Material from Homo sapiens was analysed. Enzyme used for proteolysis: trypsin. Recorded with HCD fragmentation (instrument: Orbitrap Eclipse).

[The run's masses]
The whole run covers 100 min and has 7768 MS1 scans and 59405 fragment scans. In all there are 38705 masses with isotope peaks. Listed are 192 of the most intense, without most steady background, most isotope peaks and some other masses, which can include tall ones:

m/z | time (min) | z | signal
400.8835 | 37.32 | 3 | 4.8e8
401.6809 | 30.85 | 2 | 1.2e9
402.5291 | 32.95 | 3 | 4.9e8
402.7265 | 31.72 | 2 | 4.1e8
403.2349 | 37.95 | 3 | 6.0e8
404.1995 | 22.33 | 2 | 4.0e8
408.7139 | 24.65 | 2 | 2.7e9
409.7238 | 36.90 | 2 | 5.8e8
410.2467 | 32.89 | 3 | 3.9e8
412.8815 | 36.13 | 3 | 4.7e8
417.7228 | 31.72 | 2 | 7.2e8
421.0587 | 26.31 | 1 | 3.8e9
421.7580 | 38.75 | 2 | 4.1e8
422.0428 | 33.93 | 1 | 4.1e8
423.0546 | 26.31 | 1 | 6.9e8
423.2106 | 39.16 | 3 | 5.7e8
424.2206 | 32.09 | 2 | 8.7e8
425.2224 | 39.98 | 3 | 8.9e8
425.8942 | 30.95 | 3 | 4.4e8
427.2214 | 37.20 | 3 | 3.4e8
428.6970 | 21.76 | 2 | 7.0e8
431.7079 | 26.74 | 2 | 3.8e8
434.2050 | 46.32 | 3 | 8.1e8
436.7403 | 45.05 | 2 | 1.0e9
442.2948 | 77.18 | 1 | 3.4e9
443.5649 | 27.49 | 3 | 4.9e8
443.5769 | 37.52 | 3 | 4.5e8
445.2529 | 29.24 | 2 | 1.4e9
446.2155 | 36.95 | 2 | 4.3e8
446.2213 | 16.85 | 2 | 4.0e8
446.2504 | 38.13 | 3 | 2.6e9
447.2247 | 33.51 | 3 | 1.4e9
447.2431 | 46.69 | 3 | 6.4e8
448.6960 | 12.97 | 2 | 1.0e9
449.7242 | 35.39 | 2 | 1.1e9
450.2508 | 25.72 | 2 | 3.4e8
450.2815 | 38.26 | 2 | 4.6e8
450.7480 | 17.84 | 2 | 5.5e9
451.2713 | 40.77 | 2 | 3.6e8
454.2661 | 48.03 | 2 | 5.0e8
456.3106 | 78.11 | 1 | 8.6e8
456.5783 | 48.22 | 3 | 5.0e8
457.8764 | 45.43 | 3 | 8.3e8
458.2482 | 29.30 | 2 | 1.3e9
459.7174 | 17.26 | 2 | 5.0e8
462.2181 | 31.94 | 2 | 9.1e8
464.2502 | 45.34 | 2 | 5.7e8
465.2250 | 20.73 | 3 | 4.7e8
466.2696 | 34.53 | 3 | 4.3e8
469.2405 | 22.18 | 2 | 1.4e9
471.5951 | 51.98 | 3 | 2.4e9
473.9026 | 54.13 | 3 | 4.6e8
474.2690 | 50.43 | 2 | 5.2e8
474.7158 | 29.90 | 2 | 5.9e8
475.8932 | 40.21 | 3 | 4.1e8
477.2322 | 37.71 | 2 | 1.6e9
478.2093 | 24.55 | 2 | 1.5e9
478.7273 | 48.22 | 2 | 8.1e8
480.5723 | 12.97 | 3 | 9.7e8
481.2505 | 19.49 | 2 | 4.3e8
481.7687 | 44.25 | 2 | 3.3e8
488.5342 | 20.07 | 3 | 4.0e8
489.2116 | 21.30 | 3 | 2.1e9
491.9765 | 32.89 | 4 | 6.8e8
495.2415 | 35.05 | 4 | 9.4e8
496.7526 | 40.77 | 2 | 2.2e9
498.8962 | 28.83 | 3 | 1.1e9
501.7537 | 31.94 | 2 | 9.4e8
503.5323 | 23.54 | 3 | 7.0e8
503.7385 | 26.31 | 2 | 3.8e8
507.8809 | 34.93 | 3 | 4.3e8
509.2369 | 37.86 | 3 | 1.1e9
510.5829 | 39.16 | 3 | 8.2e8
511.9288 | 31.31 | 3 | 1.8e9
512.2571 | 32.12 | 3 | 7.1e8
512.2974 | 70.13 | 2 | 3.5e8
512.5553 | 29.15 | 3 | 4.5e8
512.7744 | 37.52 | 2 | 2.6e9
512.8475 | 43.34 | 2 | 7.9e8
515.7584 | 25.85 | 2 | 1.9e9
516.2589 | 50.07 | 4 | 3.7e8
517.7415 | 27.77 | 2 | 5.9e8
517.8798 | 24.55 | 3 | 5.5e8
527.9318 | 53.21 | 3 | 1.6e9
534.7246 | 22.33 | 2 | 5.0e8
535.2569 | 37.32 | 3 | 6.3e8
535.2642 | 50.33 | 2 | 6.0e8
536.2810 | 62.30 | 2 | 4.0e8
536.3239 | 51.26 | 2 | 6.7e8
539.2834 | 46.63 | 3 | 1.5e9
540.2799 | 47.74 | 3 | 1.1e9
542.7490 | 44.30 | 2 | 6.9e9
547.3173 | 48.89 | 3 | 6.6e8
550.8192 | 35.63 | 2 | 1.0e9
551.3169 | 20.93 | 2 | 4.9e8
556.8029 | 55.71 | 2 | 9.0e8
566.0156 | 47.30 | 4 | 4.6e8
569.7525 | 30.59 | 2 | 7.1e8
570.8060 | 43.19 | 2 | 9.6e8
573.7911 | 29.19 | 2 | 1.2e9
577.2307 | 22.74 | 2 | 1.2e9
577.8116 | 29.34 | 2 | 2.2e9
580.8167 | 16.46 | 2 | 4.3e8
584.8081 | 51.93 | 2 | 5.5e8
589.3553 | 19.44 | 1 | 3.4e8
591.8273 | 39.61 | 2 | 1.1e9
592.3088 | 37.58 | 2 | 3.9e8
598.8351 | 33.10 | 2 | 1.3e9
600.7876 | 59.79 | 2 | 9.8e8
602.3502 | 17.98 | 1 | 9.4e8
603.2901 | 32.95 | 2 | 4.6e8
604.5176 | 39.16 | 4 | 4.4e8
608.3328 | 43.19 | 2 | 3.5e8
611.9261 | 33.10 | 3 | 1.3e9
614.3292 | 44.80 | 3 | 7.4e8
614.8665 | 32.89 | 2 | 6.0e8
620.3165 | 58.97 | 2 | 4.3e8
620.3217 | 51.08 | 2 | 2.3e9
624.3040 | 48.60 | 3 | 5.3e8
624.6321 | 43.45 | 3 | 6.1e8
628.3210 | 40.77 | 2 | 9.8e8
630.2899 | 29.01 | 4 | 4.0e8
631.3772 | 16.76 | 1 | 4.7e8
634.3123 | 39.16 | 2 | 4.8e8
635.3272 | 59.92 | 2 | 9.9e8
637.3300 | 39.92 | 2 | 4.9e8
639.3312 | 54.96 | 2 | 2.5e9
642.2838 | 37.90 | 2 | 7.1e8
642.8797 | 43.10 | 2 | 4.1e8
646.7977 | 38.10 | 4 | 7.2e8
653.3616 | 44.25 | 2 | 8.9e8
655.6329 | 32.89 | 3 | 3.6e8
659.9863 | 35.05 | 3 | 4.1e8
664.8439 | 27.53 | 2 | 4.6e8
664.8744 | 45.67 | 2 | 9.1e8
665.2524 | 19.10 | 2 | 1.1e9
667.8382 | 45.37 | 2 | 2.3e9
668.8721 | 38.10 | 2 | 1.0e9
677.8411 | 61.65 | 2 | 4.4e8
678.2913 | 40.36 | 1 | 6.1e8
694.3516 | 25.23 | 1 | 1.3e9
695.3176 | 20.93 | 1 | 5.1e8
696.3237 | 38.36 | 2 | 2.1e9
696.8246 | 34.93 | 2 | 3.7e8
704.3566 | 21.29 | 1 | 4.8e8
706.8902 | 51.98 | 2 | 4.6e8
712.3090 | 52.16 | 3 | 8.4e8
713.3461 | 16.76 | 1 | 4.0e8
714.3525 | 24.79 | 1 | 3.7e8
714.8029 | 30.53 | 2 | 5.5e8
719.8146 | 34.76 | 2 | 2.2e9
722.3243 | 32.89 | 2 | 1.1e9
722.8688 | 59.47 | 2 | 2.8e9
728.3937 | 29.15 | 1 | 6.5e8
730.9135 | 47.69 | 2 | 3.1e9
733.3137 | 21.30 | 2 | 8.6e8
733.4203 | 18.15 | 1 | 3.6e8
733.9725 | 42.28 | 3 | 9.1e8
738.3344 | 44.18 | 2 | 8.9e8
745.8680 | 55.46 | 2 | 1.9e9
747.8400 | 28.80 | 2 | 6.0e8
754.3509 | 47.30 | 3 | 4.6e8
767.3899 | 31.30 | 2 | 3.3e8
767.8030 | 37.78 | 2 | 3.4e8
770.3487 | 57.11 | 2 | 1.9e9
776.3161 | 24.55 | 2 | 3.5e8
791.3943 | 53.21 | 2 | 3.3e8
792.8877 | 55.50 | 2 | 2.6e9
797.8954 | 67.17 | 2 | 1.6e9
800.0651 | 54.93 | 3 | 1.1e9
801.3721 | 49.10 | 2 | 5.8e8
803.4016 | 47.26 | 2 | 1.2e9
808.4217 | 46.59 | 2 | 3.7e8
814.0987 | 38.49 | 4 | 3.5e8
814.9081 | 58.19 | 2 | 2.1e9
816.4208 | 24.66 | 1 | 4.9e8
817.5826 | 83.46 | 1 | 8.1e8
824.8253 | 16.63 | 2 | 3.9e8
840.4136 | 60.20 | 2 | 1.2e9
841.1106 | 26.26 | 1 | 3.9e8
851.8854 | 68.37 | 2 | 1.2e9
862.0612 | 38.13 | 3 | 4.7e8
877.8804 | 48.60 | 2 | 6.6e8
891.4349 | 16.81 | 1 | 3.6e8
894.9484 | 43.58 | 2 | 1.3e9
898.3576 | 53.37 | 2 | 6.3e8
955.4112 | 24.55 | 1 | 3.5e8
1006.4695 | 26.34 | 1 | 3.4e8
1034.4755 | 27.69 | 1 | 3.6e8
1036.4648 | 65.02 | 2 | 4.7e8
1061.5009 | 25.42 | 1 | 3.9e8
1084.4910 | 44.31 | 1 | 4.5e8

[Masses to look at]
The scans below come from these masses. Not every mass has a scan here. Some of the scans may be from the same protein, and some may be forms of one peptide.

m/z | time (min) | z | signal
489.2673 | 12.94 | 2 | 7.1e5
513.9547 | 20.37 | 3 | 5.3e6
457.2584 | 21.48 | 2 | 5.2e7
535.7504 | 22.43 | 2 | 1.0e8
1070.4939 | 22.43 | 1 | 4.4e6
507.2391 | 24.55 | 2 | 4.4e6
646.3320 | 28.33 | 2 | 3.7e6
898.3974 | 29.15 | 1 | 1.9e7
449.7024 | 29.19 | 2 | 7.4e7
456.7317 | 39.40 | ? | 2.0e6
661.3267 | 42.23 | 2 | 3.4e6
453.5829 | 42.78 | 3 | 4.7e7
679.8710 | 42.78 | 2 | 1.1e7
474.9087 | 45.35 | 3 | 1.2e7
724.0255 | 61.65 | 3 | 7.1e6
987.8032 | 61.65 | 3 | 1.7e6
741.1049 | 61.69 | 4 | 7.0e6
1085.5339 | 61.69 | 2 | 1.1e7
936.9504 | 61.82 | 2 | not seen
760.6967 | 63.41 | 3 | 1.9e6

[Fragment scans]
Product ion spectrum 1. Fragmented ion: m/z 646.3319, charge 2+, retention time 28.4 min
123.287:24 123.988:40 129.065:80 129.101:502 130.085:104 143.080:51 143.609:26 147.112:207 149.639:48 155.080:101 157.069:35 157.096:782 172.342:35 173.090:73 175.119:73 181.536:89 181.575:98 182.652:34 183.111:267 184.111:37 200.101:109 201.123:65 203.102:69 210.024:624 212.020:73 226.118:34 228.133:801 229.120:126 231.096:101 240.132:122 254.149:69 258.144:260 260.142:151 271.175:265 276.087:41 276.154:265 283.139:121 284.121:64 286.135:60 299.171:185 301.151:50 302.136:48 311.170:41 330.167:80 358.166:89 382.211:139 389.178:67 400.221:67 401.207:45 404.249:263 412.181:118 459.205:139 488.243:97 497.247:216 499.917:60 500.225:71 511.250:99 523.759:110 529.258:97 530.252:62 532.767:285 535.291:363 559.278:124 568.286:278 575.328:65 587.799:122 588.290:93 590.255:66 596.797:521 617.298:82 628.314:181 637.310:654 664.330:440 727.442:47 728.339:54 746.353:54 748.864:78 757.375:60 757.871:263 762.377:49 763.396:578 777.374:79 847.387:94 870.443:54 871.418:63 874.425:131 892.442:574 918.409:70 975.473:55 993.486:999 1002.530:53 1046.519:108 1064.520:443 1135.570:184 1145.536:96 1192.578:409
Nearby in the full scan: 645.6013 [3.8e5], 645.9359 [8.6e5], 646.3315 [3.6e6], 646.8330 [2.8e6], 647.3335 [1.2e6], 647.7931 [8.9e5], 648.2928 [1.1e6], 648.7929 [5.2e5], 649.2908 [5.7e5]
Hits:
1. QVATDALVAM[+15.9949]EK (0.35)
2. VQATDALVAM[+15.9949]EK (0.10)
3. other (0.55)
The order of two neighbouring residues is in doubt.
Protein: RNA-splicing ligase RtcB homolog (RTCB, Q9Y3I0), if the peptide is right
Peaks accounted for (first sequence): y1 +K 147.112; y2 +E 276.154; y8 892.442; y9 +T 993.486; y9 2+ 497.247; y10 +A 1064.520; y10 2+ 532.767; b2 +QV 228.133; b3 +A 299.171; b4 +T 400.221; b11 1145.536; y1-H2O 129.101; y1-NH3 130.085; y2-H2O 258.144; y8-H2O 874.425; y9-H2O 975.473; y9-H2O 2+ 488.243; y10-H2O 1046.519; y10-H2O 2+ 523.759; b4-H2O 382.211; a3 271.175

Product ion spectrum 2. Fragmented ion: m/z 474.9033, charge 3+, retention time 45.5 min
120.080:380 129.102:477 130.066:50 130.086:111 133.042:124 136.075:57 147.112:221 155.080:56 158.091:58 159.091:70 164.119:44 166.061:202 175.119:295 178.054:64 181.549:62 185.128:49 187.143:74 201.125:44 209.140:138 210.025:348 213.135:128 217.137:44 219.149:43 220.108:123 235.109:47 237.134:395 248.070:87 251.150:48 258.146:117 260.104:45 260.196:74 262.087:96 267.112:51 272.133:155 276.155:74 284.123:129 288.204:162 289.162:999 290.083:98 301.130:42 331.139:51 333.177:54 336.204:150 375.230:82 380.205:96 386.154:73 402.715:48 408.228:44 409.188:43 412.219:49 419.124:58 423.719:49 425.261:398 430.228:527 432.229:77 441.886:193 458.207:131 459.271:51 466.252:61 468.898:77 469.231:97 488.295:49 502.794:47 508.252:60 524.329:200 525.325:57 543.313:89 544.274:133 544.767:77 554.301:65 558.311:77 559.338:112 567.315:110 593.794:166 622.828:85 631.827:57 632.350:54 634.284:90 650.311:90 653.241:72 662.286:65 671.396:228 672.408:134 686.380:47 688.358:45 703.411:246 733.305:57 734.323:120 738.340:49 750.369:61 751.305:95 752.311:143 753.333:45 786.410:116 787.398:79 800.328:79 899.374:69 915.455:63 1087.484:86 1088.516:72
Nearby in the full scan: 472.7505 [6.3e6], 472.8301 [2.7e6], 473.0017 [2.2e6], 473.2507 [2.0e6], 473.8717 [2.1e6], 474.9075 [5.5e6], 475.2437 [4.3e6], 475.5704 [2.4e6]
Hits:
1. C[+57.0215]EESFVKIPGEK (0.99)
Protein: Complement decay-accelerating factor (CD55, P08174)
Peaks accounted for: y1 +K 147.112; y2 +E 276.155; y3 +G 333.177; y4 +P 430.228; y5 +I 543.313; y6 +K 671.396; y6 2+ 336.204; y8 2+ +FV 459.271; y9 2+ +S 502.794; y10 2+ +E 567.315; y11 2+ +E 631.827; b2 +C[+57.0215]E 290.083; b3 +E 419.124; y1-H2O 129.102; y1-NH3 130.086; y2-H2O 258.146; y2-NH3 2+ 130.066; y4-H2O 412.219; y10-H2O 2+ 558.311; y11-H2O 2+ 622.828; a1 133.042; a2 262.087; parent-H2O 3+ 468.898; parent-NH3 3+ 469.231; internal PGE 284.123; imm(F) 120.080

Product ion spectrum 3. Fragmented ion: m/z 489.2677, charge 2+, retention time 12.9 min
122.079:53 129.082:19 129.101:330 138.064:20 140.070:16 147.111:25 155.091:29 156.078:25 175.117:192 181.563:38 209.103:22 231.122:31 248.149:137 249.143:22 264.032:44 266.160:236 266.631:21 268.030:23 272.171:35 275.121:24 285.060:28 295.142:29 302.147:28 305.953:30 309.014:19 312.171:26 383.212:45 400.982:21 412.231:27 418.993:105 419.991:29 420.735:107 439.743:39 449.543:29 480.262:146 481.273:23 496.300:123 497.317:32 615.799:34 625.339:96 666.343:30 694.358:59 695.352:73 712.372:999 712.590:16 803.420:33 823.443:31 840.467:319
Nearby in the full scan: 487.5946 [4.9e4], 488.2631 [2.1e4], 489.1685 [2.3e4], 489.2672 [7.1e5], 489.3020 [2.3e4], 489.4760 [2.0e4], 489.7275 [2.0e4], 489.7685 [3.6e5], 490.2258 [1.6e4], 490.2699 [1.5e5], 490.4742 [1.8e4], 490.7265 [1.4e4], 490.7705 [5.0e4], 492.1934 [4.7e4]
Hits:
1. HKSEIAHR (0.99)
Protein: Albumin (ALB, P02769, Bos taurus), a common contaminant
Peaks accounted for: y1 +R 175.117; y3 +AH 383.212; y4 +I 496.300; y5 +E 625.339; y6 +S 712.372; y7 +K 840.467; y7 2+ 420.735; b2 +HK 266.160; b7 803.420; y6-H2O 694.358; y6-NH3 695.352; y7-NH3 823.443; y7-NH3 2+ 412.231; b2-H2O 248.149; parent-H2O 2+ 480.262; internal AH 209.103

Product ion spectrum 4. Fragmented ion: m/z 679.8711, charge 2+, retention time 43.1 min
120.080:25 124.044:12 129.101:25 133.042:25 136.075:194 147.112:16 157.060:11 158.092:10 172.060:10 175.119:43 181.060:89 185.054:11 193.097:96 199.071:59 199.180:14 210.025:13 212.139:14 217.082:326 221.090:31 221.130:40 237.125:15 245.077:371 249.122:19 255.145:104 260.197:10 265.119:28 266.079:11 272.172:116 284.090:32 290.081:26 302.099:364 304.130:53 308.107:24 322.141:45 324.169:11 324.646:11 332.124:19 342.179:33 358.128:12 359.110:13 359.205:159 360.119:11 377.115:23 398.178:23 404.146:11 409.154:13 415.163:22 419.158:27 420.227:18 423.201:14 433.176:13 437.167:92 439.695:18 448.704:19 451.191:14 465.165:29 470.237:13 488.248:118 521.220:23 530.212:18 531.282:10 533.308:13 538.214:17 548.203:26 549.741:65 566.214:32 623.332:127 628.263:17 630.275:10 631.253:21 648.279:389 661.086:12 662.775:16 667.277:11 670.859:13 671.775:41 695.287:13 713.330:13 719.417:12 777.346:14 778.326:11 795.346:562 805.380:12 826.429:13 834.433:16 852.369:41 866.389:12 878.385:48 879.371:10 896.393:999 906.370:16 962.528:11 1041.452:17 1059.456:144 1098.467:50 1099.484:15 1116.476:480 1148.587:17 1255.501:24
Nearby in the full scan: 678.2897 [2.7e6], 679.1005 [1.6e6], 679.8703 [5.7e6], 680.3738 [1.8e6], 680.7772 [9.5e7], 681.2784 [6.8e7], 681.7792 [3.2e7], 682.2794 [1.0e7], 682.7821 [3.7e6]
Hits:
1. IPGEKDSVIC[+57.0215]LK (0.90)
Protein: Complement decay-accelerating factor (CD55, P08174)
Peaks accounted for: y1 +K 147.112; y2 +L 260.197; y3 +C[+57.0215] 420.227; y4 +I 533.308; y6 +SV 719.417; y7 +D 834.433; y8 +K 962.528; y10 +GE 1148.587; y11 2+ +P 623.332; b8 826.429; y1-H2O 129.101; parent-H2O 2+ 670.859; imm(C(cam)) 133.042
Apparently also in the isolation window: DEGYTFC[+57.0215]ESPR, 2+, precursor 680.78. Ions: y1 175.119; b2 245.077; y2 272.172; b3 302.099; y3 359.205; y4 488.248; y5 648.279; y6 795.346; y7 896.393; y8 1059.456; y9 1116.476

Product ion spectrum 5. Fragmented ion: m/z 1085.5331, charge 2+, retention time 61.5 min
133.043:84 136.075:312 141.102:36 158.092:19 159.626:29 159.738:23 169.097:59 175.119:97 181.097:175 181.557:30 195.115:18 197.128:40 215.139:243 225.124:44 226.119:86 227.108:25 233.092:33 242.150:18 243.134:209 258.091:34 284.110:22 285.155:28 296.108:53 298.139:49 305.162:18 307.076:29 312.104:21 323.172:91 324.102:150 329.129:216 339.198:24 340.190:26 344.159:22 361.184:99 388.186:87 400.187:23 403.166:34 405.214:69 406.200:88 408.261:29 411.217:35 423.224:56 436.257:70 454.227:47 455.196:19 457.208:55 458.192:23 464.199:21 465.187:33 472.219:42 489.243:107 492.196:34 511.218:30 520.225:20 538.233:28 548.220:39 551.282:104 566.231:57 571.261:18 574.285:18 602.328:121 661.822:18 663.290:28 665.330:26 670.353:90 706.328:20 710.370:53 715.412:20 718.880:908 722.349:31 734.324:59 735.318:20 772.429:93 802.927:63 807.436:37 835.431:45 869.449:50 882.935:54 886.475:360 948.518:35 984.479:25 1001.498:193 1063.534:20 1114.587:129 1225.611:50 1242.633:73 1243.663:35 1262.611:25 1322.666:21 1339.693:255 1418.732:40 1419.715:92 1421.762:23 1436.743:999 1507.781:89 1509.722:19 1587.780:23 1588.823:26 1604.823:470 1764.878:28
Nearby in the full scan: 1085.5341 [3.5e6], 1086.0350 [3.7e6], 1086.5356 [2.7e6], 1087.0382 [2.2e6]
Hits:
1. EIYC[+57.0215]PAPPQIDNGIIQGER (0.99)
Protein: Complement decay-accelerating factor (CD55, P08174)
Peaks accounted for: y1 +R 175.119; y3 +GE 361.184; y4 +Q 489.243; y5 +I 602.328; y6 +I 715.412; y7 +G 772.429; y8 +N 886.475; y9 +D 1001.498; y10 +I 1114.587; y11 +Q 1242.633; y12 +P 1339.693; y12 2+ 670.353; y13 +P 1436.743; y13 2+ 718.880; y14 +A 1507.781; y15 +P 1604.823; y15 2+ 802.927; y16 +C[+57.0215] 1764.878; y16 2+ 882.935; b2 +EI 243.134; b3 +Y 406.200; b4 +C[+57.0215] 566.231; b5 +P 663.290; b6 +A 734.324; y1-NH3 158.092; y3-NH3 344.159; y4-NH3 472.219; y8-NH3 869.449; y9-NH3 984.479; y11-NH3 1225.611; y12-NH3 1322.666; y13-H2O 1418.732; y13-NH3 1419.715; y13-NH3 2+ 710.370; b2-H2O 225.124; b3-H2O 388.186; b4-H2O 548.220; a2 215.139; a4 538.233; a6 706.328; internal PA-CO 141.102; internal PA 169.097; internal PP 195.115; internal PQ 226.119; internal QI 242.150; internal C[+57.0215]P 258.091; internal NGI 285.155; internal YC[+57.0215]-CO 296.108; internal PPQ 323.172; internal YC[+57.0215] 324.102; internal C[+57.0215]PA 329.129; internal IDNG 400.187; internal PPQI 436.257; internal PQID 454.227; internal YC[+57.0215]PA 492.196; internal PPQID 551.282; internal PPQIDN 665.330; imm(C(cam)) 133.043; imm(Y) 136.075

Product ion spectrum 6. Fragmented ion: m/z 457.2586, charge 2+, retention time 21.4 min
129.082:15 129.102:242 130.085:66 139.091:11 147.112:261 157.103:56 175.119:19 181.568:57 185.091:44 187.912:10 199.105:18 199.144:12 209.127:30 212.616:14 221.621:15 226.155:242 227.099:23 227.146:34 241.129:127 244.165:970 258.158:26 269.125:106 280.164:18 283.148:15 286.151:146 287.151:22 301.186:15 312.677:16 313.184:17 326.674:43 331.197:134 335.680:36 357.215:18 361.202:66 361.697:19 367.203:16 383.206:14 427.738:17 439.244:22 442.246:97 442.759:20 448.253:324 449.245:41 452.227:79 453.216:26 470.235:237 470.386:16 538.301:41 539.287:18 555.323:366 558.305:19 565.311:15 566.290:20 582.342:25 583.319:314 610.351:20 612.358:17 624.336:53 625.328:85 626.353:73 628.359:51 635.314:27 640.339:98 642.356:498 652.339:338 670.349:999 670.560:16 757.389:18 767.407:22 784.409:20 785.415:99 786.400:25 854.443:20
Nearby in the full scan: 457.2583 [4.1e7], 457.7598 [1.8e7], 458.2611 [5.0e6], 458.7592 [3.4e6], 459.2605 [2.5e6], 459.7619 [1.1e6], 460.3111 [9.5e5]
Hits:
1. REPSLSPK (0.99)
Protein: Complement decay-accelerating factor (CD55, P08174)
Peaks accounted for: y1 +K 147.112; y2 +P 244.165; y3 +S 331.197; y6 +PSL 628.359; b2 +RE 286.151; b3 +P 383.206; b4 +S 470.235; b5 +L 583.319; b6 +S 670.349; b6 2+ 335.680; b7 +P 767.407; y1-H2O 129.102; y1-NH3 130.085; y2-H2O 226.155; y3-H2O 313.184; y6-H2O 610.351; b2-NH3 269.125; b4-H2O 452.227; b5-H2O 565.311; b5-NH3 566.290; b6-H2O 652.339; b6-H2O 2+ 326.674; a2 258.158; a5 555.323; a6 642.356; parent-H2O 2+ 448.253; internal PS 185.091

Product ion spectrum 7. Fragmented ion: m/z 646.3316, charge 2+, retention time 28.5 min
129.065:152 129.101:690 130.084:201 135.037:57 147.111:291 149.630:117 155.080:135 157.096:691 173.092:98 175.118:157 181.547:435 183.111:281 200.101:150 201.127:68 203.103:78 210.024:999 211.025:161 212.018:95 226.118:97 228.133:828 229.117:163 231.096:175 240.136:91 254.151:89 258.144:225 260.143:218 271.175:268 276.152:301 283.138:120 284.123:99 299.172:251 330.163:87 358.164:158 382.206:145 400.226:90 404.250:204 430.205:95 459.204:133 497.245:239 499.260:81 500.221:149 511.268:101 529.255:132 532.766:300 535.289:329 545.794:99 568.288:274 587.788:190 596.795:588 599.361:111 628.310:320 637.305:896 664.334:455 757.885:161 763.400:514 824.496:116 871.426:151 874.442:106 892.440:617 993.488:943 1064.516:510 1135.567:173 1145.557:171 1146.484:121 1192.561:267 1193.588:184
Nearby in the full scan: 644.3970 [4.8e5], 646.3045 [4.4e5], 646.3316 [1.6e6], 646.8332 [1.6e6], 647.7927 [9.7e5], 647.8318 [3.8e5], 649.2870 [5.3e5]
Hits:
1. QVATDALVAM[+15.9949]EK (0.50)
2. other (0.50)
Protein: RNA-splicing ligase RtcB homolog (RTCB, Q9Y3I0), if the peptide is right
Peaks accounted for: y1 +K 147.111; y2 +E 276.152; y8 892.440; y9 +T 993.488; y9 2+ 497.245; y10 +A 1064.516; y10 2+ 532.766; b2 +QV 228.133; b3 +A 299.172; b4 +T 400.226; b11 1145.557; y1-H2O 129.101; y1-NH3 130.084; y2-H2O 258.144; y8-H2O 874.442; b4-H2O 382.206; a3 271.175

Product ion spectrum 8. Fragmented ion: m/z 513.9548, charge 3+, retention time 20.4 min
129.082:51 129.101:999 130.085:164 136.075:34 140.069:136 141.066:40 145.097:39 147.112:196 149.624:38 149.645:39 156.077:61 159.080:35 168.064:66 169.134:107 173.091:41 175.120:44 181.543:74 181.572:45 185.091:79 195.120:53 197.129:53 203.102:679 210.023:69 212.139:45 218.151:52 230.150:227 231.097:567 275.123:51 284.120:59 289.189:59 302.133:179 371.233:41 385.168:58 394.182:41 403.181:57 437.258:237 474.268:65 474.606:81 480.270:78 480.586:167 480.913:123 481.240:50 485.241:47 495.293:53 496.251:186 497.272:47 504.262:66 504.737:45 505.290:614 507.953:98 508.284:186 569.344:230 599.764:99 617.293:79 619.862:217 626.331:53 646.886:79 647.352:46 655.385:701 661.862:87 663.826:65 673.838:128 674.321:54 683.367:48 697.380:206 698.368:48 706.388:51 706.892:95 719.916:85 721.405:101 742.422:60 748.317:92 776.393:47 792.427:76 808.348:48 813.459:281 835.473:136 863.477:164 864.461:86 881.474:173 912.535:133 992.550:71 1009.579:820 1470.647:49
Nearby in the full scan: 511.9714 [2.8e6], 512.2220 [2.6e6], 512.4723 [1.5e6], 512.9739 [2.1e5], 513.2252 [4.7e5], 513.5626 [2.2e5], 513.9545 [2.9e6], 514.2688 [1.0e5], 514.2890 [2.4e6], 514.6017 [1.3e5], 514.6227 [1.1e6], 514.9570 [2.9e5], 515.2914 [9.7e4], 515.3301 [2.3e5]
Hits: unassigned

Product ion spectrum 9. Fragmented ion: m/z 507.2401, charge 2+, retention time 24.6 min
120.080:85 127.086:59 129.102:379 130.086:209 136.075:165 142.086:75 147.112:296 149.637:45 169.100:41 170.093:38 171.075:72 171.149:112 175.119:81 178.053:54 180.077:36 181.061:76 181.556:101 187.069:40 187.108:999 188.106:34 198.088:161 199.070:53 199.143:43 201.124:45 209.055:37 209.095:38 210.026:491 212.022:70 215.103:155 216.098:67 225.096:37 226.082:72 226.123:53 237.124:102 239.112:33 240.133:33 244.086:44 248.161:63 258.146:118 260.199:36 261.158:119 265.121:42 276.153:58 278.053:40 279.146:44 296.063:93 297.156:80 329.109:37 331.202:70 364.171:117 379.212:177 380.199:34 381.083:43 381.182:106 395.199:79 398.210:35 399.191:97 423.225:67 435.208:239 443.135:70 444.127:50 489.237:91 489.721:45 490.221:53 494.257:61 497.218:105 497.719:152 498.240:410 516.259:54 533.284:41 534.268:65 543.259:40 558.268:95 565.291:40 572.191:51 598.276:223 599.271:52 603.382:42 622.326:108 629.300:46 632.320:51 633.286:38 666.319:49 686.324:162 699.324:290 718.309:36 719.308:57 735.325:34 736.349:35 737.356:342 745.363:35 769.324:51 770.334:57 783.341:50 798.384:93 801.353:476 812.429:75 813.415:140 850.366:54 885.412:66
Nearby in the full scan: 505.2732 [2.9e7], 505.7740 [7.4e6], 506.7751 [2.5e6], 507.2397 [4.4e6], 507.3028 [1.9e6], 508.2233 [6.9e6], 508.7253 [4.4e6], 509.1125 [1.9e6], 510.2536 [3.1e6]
Hits:
1. QSVTYACNK (0.99)
Protein: Complement decay-accelerating factor (CD55, P08174)
Peaks accounted for: y1 +K 147.112; y2 +N 261.158; y3 +C 364.171; y4 +A 435.208; y5 +Y 598.276; y6 +T 699.324; y7 +V 798.384; y8 +S 885.412; b2 +QS 216.098; y1-H2O 129.102; y1-NH3 130.086; b2-H2O 198.088; b2-NH3 199.070; b3-H2O 297.156; b4-H2O 398.210; b4-NH3 399.191; b6-H2O 632.320; b6-NH3 633.286; b7-H2O 735.325; a2 188.106; parent-H2O 2+ 498.240; imm(Y) 136.075

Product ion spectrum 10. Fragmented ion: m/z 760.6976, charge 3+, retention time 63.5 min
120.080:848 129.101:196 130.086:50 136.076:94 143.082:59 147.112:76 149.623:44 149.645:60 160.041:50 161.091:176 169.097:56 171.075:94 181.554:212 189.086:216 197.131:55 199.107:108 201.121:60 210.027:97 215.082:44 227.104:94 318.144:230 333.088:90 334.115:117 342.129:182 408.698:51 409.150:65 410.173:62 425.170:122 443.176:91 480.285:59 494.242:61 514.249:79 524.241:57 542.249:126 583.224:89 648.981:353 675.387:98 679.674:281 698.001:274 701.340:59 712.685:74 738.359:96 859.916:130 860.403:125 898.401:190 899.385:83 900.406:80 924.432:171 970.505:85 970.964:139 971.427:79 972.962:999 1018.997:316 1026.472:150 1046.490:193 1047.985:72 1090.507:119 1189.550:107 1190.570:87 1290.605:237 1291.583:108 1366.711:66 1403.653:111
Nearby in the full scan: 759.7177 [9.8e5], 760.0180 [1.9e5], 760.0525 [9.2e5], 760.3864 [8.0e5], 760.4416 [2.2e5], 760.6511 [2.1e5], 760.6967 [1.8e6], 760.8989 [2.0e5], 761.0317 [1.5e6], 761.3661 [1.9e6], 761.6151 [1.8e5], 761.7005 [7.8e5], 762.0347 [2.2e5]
Hits:
1. TSFPEDTVITYKC[+57.0215]EESFVK (0.99)
Protein: Complement decay-accelerating factor (CD55, P08174)
Peaks accounted for: y1 +K 147.112; y3 2+ +FV 197.131; y4 +S 480.285; y6 +EE 738.359; y7 +C[+57.0215] 898.401; y8 +K 1026.472; y9 +Y 1189.550; y10 +T 1290.605; y11 +I 1403.653; y14 2+ +DTV 859.916; y15 2+ +E 924.432; y16 2+ +P 972.962; y16 3+ 648.981; y17 2+ +F 1046.490; y17 3+ 698.001; b2 +TS 189.086; y1-H2O 129.101; y1-NH3 130.086; b2-H2O 171.075; b3-H2O 318.144; a2 161.091; internal PE-CO 199.107; internal TV 201.121; internal PE 227.104; internal PED 342.129; internal PEDT 443.176; imm(F) 120.080; imm(Y) 136.076

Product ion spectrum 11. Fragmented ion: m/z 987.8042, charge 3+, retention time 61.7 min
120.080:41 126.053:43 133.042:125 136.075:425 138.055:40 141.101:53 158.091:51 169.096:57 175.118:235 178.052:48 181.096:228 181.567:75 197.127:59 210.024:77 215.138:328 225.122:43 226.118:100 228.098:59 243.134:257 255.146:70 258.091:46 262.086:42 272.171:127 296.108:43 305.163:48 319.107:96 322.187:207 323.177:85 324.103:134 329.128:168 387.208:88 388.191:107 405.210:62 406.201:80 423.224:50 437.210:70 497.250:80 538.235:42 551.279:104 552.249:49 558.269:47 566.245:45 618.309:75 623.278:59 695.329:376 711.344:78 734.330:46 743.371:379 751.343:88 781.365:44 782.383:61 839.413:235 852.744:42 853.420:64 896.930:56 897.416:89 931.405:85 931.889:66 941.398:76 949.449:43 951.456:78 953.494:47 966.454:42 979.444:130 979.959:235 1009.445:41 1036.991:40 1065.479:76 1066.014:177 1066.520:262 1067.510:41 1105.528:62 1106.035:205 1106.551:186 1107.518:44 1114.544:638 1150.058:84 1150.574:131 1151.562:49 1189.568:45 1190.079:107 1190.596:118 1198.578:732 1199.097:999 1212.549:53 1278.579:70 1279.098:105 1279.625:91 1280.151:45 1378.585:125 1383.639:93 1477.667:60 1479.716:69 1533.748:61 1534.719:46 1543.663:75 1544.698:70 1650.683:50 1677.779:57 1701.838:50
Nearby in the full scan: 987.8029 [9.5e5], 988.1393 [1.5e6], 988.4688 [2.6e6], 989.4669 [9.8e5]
Relative to scan 5, the neutral mass is about 791.34 Da heavier. Shared peaks include scan 5's b2, b3, b6 and y1. Shifted by that mass, divided by the ion's charge: scan 5's y8 to 1677.779 (y14 here), y12 2+ to 1066.014 (y18 2+ here), y13 2+ to 1114.544 (y19 2+ here), y15 2+ to 1198.578 (y21 2+ here).
Hits:
1. EIYC[+57.0215]PAPPQIDNGIIQGERDHYGYR (0.99)
Protein: Complement decay-accelerating factor (CD55, P08174)
Peaks accounted for: y1 +R 175.118; y4 +YGY 558.269; y5 +H 695.329; y7 +RD 966.454; y13 2+ 782.383; y14 +N 1677.779; y14 2+ 839.413; y15 2+ +D 896.930; y18 2+ +PQI 1066.014; y19 2+ +P 1114.544; y20 2+ +A 1150.058; y21 2+ +P 1198.578; y22 3+ +C[+57.0215] 852.744; b2 +EI 243.134; b3 +Y 406.201; b6 +C[+57.0215]PA 734.330; y1-NH3 158.091; y19-H2O 2+ 1105.528; y19-NH3 2+ 1106.035; y21-H2O 2+ 1189.568; y21-NH3 2+ 1190.079; b2-H2O 225.122; b3-H2O 388.191; b10-H2O 1151.562; b19-H2O 2+ 1067.510; a2 215.138; internal C[+57.0215]PA 329.128; internal ERDH 538.235; internal PPQID 551.279; imm(C(cam)) 133.042; imm(Y) 136.075; y18 2+ 13C 1066.520

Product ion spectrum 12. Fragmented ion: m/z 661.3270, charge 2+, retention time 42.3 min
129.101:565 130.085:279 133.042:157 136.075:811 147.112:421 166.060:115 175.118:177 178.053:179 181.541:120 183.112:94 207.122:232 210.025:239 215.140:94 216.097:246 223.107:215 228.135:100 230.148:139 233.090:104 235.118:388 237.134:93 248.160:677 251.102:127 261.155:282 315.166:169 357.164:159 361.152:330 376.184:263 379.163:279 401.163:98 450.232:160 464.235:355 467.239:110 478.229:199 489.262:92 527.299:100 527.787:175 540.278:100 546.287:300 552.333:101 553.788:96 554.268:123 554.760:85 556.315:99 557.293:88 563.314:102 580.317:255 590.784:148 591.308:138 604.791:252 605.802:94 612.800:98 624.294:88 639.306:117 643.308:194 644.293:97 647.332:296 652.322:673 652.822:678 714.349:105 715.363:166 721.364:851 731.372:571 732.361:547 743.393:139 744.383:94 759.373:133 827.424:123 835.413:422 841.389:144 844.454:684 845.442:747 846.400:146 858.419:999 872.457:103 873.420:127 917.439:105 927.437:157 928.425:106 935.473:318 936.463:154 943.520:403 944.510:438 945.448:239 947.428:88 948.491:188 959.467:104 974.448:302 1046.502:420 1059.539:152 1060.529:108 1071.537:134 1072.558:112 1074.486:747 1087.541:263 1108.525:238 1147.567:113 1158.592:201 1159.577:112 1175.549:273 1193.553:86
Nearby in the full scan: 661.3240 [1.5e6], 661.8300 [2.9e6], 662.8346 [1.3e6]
Hits:
1. RFYLYDSETK (0.99)
Protein: Matrilysin (MMP7, P09237)
Peaks accounted for: y1 +K 147.112; y2 +T 248.160; y4 +SE 464.235; b3 +RFY 467.239; b4 +L 580.317; b5 +Y 743.393; b6 +D 858.419; b7 +S 945.448; b8 +E 1074.486; b9 +T 1175.549; y1-H2O 129.101; y1-NH3 130.085; y2-H2O 230.148; b6-NH3 841.389; b7-H2O 927.437; b7-NH3 928.425; parent-H2O 2+ 652.322; parent-NH3 2+ 652.822; imm(Y) 136.075
Apparently also in the isolation window: YSQVLANGLDNK, 2+, precursor 661.34. Ions: b2 251.102; y2 261.155; y3 376.184; b3 379.163; b4 478.229; y5 546.287; y7 731.372; y8 844.454; y9 943.520

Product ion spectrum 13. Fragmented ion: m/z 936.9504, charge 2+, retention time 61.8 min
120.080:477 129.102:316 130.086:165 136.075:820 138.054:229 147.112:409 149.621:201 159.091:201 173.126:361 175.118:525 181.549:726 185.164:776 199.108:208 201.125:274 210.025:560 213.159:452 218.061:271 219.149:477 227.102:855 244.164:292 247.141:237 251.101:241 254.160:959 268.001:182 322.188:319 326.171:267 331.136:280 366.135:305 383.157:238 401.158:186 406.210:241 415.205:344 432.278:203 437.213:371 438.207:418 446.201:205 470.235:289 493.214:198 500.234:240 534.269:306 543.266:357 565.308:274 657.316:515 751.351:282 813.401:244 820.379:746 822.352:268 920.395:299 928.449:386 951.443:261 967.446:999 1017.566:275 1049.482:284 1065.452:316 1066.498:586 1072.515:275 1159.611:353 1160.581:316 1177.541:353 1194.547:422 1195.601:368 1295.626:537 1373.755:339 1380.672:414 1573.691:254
Hits:
1. VLSDYTQVFYNHMQK (0.99)
Protein: Heparan sulfate glucosamine 3-O-sulfotransferase 1 (HS3ST1, O14792)
Peaks accounted for: y1 +K 147.112; y3 +MQ 406.210; y4 +H 543.266; y5 +N 657.316; y6 +Y 820.379; y7 +F 967.446; y8 +V 1066.498; y10 +TQ 1295.626; y12 +DY 1573.691; b2 +VL 213.159; y1-H2O 129.102; y1-NH3 130.086; y8-NH3 1049.482; y9-NH3 1177.541; y13-NH3 2+ 822.352; a2 185.164; parent-NH3 2+ 928.449; imm(F) 120.080; imm(Y) 136.075

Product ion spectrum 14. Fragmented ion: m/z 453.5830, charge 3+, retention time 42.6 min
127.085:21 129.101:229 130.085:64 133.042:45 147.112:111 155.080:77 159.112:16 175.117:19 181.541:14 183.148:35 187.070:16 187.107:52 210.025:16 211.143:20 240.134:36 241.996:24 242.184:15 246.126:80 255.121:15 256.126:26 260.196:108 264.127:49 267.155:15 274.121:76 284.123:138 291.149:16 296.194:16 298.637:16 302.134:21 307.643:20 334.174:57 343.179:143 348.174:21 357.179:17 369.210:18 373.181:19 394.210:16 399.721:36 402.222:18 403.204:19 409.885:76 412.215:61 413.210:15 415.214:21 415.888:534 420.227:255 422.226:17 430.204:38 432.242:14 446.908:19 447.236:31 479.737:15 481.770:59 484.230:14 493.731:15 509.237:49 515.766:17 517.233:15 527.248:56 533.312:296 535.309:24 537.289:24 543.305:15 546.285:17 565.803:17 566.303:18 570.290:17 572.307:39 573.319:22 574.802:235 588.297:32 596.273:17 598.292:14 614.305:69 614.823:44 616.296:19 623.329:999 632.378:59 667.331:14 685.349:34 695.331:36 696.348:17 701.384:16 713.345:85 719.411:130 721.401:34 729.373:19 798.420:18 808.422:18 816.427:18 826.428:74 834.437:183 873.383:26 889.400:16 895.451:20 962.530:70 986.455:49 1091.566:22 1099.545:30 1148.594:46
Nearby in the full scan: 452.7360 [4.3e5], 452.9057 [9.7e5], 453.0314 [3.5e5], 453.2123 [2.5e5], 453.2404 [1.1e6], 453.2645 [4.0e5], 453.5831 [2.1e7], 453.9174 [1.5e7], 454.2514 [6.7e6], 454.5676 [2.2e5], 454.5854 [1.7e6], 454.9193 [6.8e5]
The same neutral mass as scan 4, in a different charge state and at about the same time. Shared peaks include that scan's y2, y3, y4, y6, y7, y8, y10 and y11 2+.
Hits:
1. IPGEKDSVIC[+57.0215]LK (0.99)
Protein: Complement decay-accelerating factor (CD55, P08174)
Peaks accounted for: y1 +K 147.112; y2 +L 260.196; y3 +C[+57.0215] 420.227; y4 +I 533.312; y4 2+ 267.155; y5 +V 632.378; y6 +S 719.411; y7 +D 834.437; y8 +K 962.530; y8 2+ 481.770; y9 +E 1091.566; y9 2+ 546.285; y10 +G 1148.594; y10 2+ 574.802; y11 2+ +P 623.329; y11 3+ 415.888; b2 +IP 211.143; b8 826.428; b10 +IC[+57.0215] 1099.545; y1-H2O 129.101; y1-NH3 130.085; y2-H2O 242.184; y3-NH3 403.204; y7-H2O 816.427; y9-H2O 2+ 537.289; y10-H2O 2+ 565.803; b8-H2O 808.422; a2 183.148; internal PG-CO 127.085; internal PG 155.080; internal SV-CO 159.112; internal GE 187.070; internal SV 187.107; internal IC[+57.0215]-CO 246.126; internal IC[+57.0215] 274.121; internal PGE 284.123; internal DSV 302.134; internal PGEK 412.215; internal DSVI 415.214; internal PGEKD 527.248; imm(C(cam)) 133.042; y10-H2O 2+ 13C 566.303

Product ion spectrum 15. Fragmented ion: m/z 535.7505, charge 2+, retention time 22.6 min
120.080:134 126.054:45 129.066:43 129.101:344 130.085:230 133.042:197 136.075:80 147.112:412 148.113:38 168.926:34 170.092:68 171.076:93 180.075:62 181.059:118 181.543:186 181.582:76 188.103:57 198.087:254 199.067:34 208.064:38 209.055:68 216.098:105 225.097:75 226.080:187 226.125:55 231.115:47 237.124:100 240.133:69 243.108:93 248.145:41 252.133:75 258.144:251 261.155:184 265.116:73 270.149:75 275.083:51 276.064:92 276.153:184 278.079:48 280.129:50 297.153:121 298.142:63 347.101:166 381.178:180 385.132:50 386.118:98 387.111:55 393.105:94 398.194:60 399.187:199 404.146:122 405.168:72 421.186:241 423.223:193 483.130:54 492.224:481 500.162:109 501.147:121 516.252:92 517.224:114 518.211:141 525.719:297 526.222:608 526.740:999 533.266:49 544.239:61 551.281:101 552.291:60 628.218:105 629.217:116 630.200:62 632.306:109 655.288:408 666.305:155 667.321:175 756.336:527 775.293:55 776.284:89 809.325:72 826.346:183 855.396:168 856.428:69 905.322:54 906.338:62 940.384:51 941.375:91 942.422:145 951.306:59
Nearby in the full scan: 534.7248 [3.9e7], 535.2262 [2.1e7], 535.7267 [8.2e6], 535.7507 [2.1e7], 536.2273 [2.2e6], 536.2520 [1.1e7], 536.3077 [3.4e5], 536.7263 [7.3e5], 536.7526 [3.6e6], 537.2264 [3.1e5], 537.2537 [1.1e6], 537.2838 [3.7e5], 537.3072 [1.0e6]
Against scan 9, this peptide measures about 57.02 Da heavier. The peaks in common include scan 9's b2, y1 and y2. Moved by the same mass: scan 9's y3 to 421.186, y4 to 492.224, y5 to 655.288, y6 to 756.336, y7 to 855.396.
Hits:
1. QSVTYAC[+57.0215]NK (0.99)
Protein: Complement decay-accelerating factor (CD55, P08174)
Peaks accounted for: y1 +K 147.112; y2 +N 261.155; y3 +C[+57.0215] 421.186; y4 +A 492.224; y5 +Y 655.288; y6 +T 756.336; y7 +V 855.396; y8 +S 942.422; b2 +QS 216.098; y1-H2O 129.101; y1-NH3 130.085; b2-H2O 198.087; b3-H2O 297.153; b3-NH3 298.142; b4-NH3 399.187; b6-H2O 632.306; a2 188.103; parent-H2O 2+ 526.740; imm(C(cam)) 133.042; imm(Y) 136.075
Apparently also in the isolation window: QNC[+57.0215]DQFEK, 2+, precursor 534.72. Ions: b2 243.108; y2 276.153; y3 423.223; y4 551.281; y5 666.305; y7 940.384

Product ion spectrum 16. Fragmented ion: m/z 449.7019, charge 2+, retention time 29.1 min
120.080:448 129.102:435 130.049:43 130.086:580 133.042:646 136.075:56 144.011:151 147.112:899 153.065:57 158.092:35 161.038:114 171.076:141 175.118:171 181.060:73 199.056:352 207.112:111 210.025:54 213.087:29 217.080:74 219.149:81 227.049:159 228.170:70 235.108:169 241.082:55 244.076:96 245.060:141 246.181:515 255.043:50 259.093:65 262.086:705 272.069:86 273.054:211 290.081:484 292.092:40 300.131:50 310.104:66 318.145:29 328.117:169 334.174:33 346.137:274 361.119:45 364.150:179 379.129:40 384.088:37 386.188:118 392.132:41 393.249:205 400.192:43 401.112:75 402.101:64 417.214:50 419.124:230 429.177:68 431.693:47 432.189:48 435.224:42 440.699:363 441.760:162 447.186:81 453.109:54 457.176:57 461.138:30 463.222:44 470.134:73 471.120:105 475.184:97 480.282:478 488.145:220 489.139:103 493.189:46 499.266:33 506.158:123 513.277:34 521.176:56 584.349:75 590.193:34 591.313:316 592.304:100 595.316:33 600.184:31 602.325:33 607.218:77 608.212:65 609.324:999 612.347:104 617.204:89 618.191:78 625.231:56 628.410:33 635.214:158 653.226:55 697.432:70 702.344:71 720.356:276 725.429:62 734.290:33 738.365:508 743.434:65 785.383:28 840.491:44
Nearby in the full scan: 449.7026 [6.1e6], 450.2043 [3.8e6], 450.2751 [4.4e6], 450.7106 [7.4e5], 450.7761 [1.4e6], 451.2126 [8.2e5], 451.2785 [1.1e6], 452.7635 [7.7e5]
Relative to scan 2, this peptide measures about 524.30 Da lighter. The peaks in common include scan 2's b2, b3 and y1.
Hits:
1. C[+57.0215]EESFVK (0.99)
Protein: Complement decay-accelerating factor (CD55, P08174) (or a close relative)
Peaks accounted for: y1 +K 147.112; y2 +V 246.181; y3 +F 393.249; y4 +S 480.282; y5 +E 609.324; y6 +E 738.365; b2 +C[+57.0215]E 290.081; b3 +E 419.124; b4 +S 506.158; b5 +F 653.226; y1-H2O 129.102; y1-NH3 130.086; y2-H2O 228.170; y5-H2O 591.313; y5-NH3 592.304; y6-H2O 720.356; b2-H2O 272.069; b3-H2O 401.112; b4-H2O 488.145; b5-H2O 635.214; b6-H2O 734.290; a1 133.042; a2 262.086; a5 625.231; parent-H2O 2+ 440.699; internal SF-CO 207.112; internal ES 217.080; internal SF 235.108; internal EE-H2O 241.082; internal EE 259.093; internal SFV 334.174; internal ESF-H2O 346.137; internal ESF 364.150; internal ESFV 463.222; internal EESF 493.189; imm(F) 120.080

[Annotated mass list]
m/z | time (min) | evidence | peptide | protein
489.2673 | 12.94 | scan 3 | HKSEIAHR | ALB of Bos taurus, a contaminant
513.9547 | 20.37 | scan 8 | unknown | -
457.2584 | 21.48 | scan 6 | REPSLSPK | CD55
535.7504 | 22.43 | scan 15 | QSVTYAC[+57.0215]NK | CD55
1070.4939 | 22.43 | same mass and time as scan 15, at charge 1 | QSVTYAC[+57.0215]NK | CD55
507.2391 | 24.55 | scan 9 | QSVTYACNK | CD55
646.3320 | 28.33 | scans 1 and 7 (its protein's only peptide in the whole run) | QVATDALVAM[+15.9949]EK (only a guess) | RTCB, if the peptide is right (rests on one peptide)
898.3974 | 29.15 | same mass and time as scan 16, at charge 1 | C[+57.0215]EESFVK | CD55 (or a close relative)
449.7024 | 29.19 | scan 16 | C[+57.0215]EESFVK | CD55 (or a close relative)
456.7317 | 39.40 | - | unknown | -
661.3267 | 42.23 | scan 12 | RFYLYDSETK | MMP7
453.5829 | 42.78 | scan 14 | IPGEKDSVIC[+57.0215]LK | CD55
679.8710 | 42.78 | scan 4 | IPGEKDSVIC[+57.0215]LK | CD55
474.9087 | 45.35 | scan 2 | C[+57.0215]EESFVKIPGEK | CD55
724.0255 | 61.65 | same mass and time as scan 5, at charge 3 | EIYC[+57.0215]PAPPQIDNGIIQGER | CD55
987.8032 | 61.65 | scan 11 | EIYC[+57.0215]PAPPQIDNGIIQGERDHYGYR | CD55
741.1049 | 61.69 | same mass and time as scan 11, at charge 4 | EIYC[+57.0215]PAPPQIDNGIIQGERDHYGYR | CD55
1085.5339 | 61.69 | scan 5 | EIYC[+57.0215]PAPPQIDNGIIQGER | CD55
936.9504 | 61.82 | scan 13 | VLSDYTQVFYNHMQK | HS3ST1
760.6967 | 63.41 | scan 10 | TSFPEDTVITYKC[+57.0215]EESFVK | CD55

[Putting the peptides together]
- Scans 2, 4, 5, 6, 9, 10, 11, 14, 15 and 16: 8 peptides of Complement decay-accelerating factor (CD55, P08174). These scans cover residues 53-83, 135-142 and 222-255 of its 381 residues. 1 of the peptides could also come from a close relative.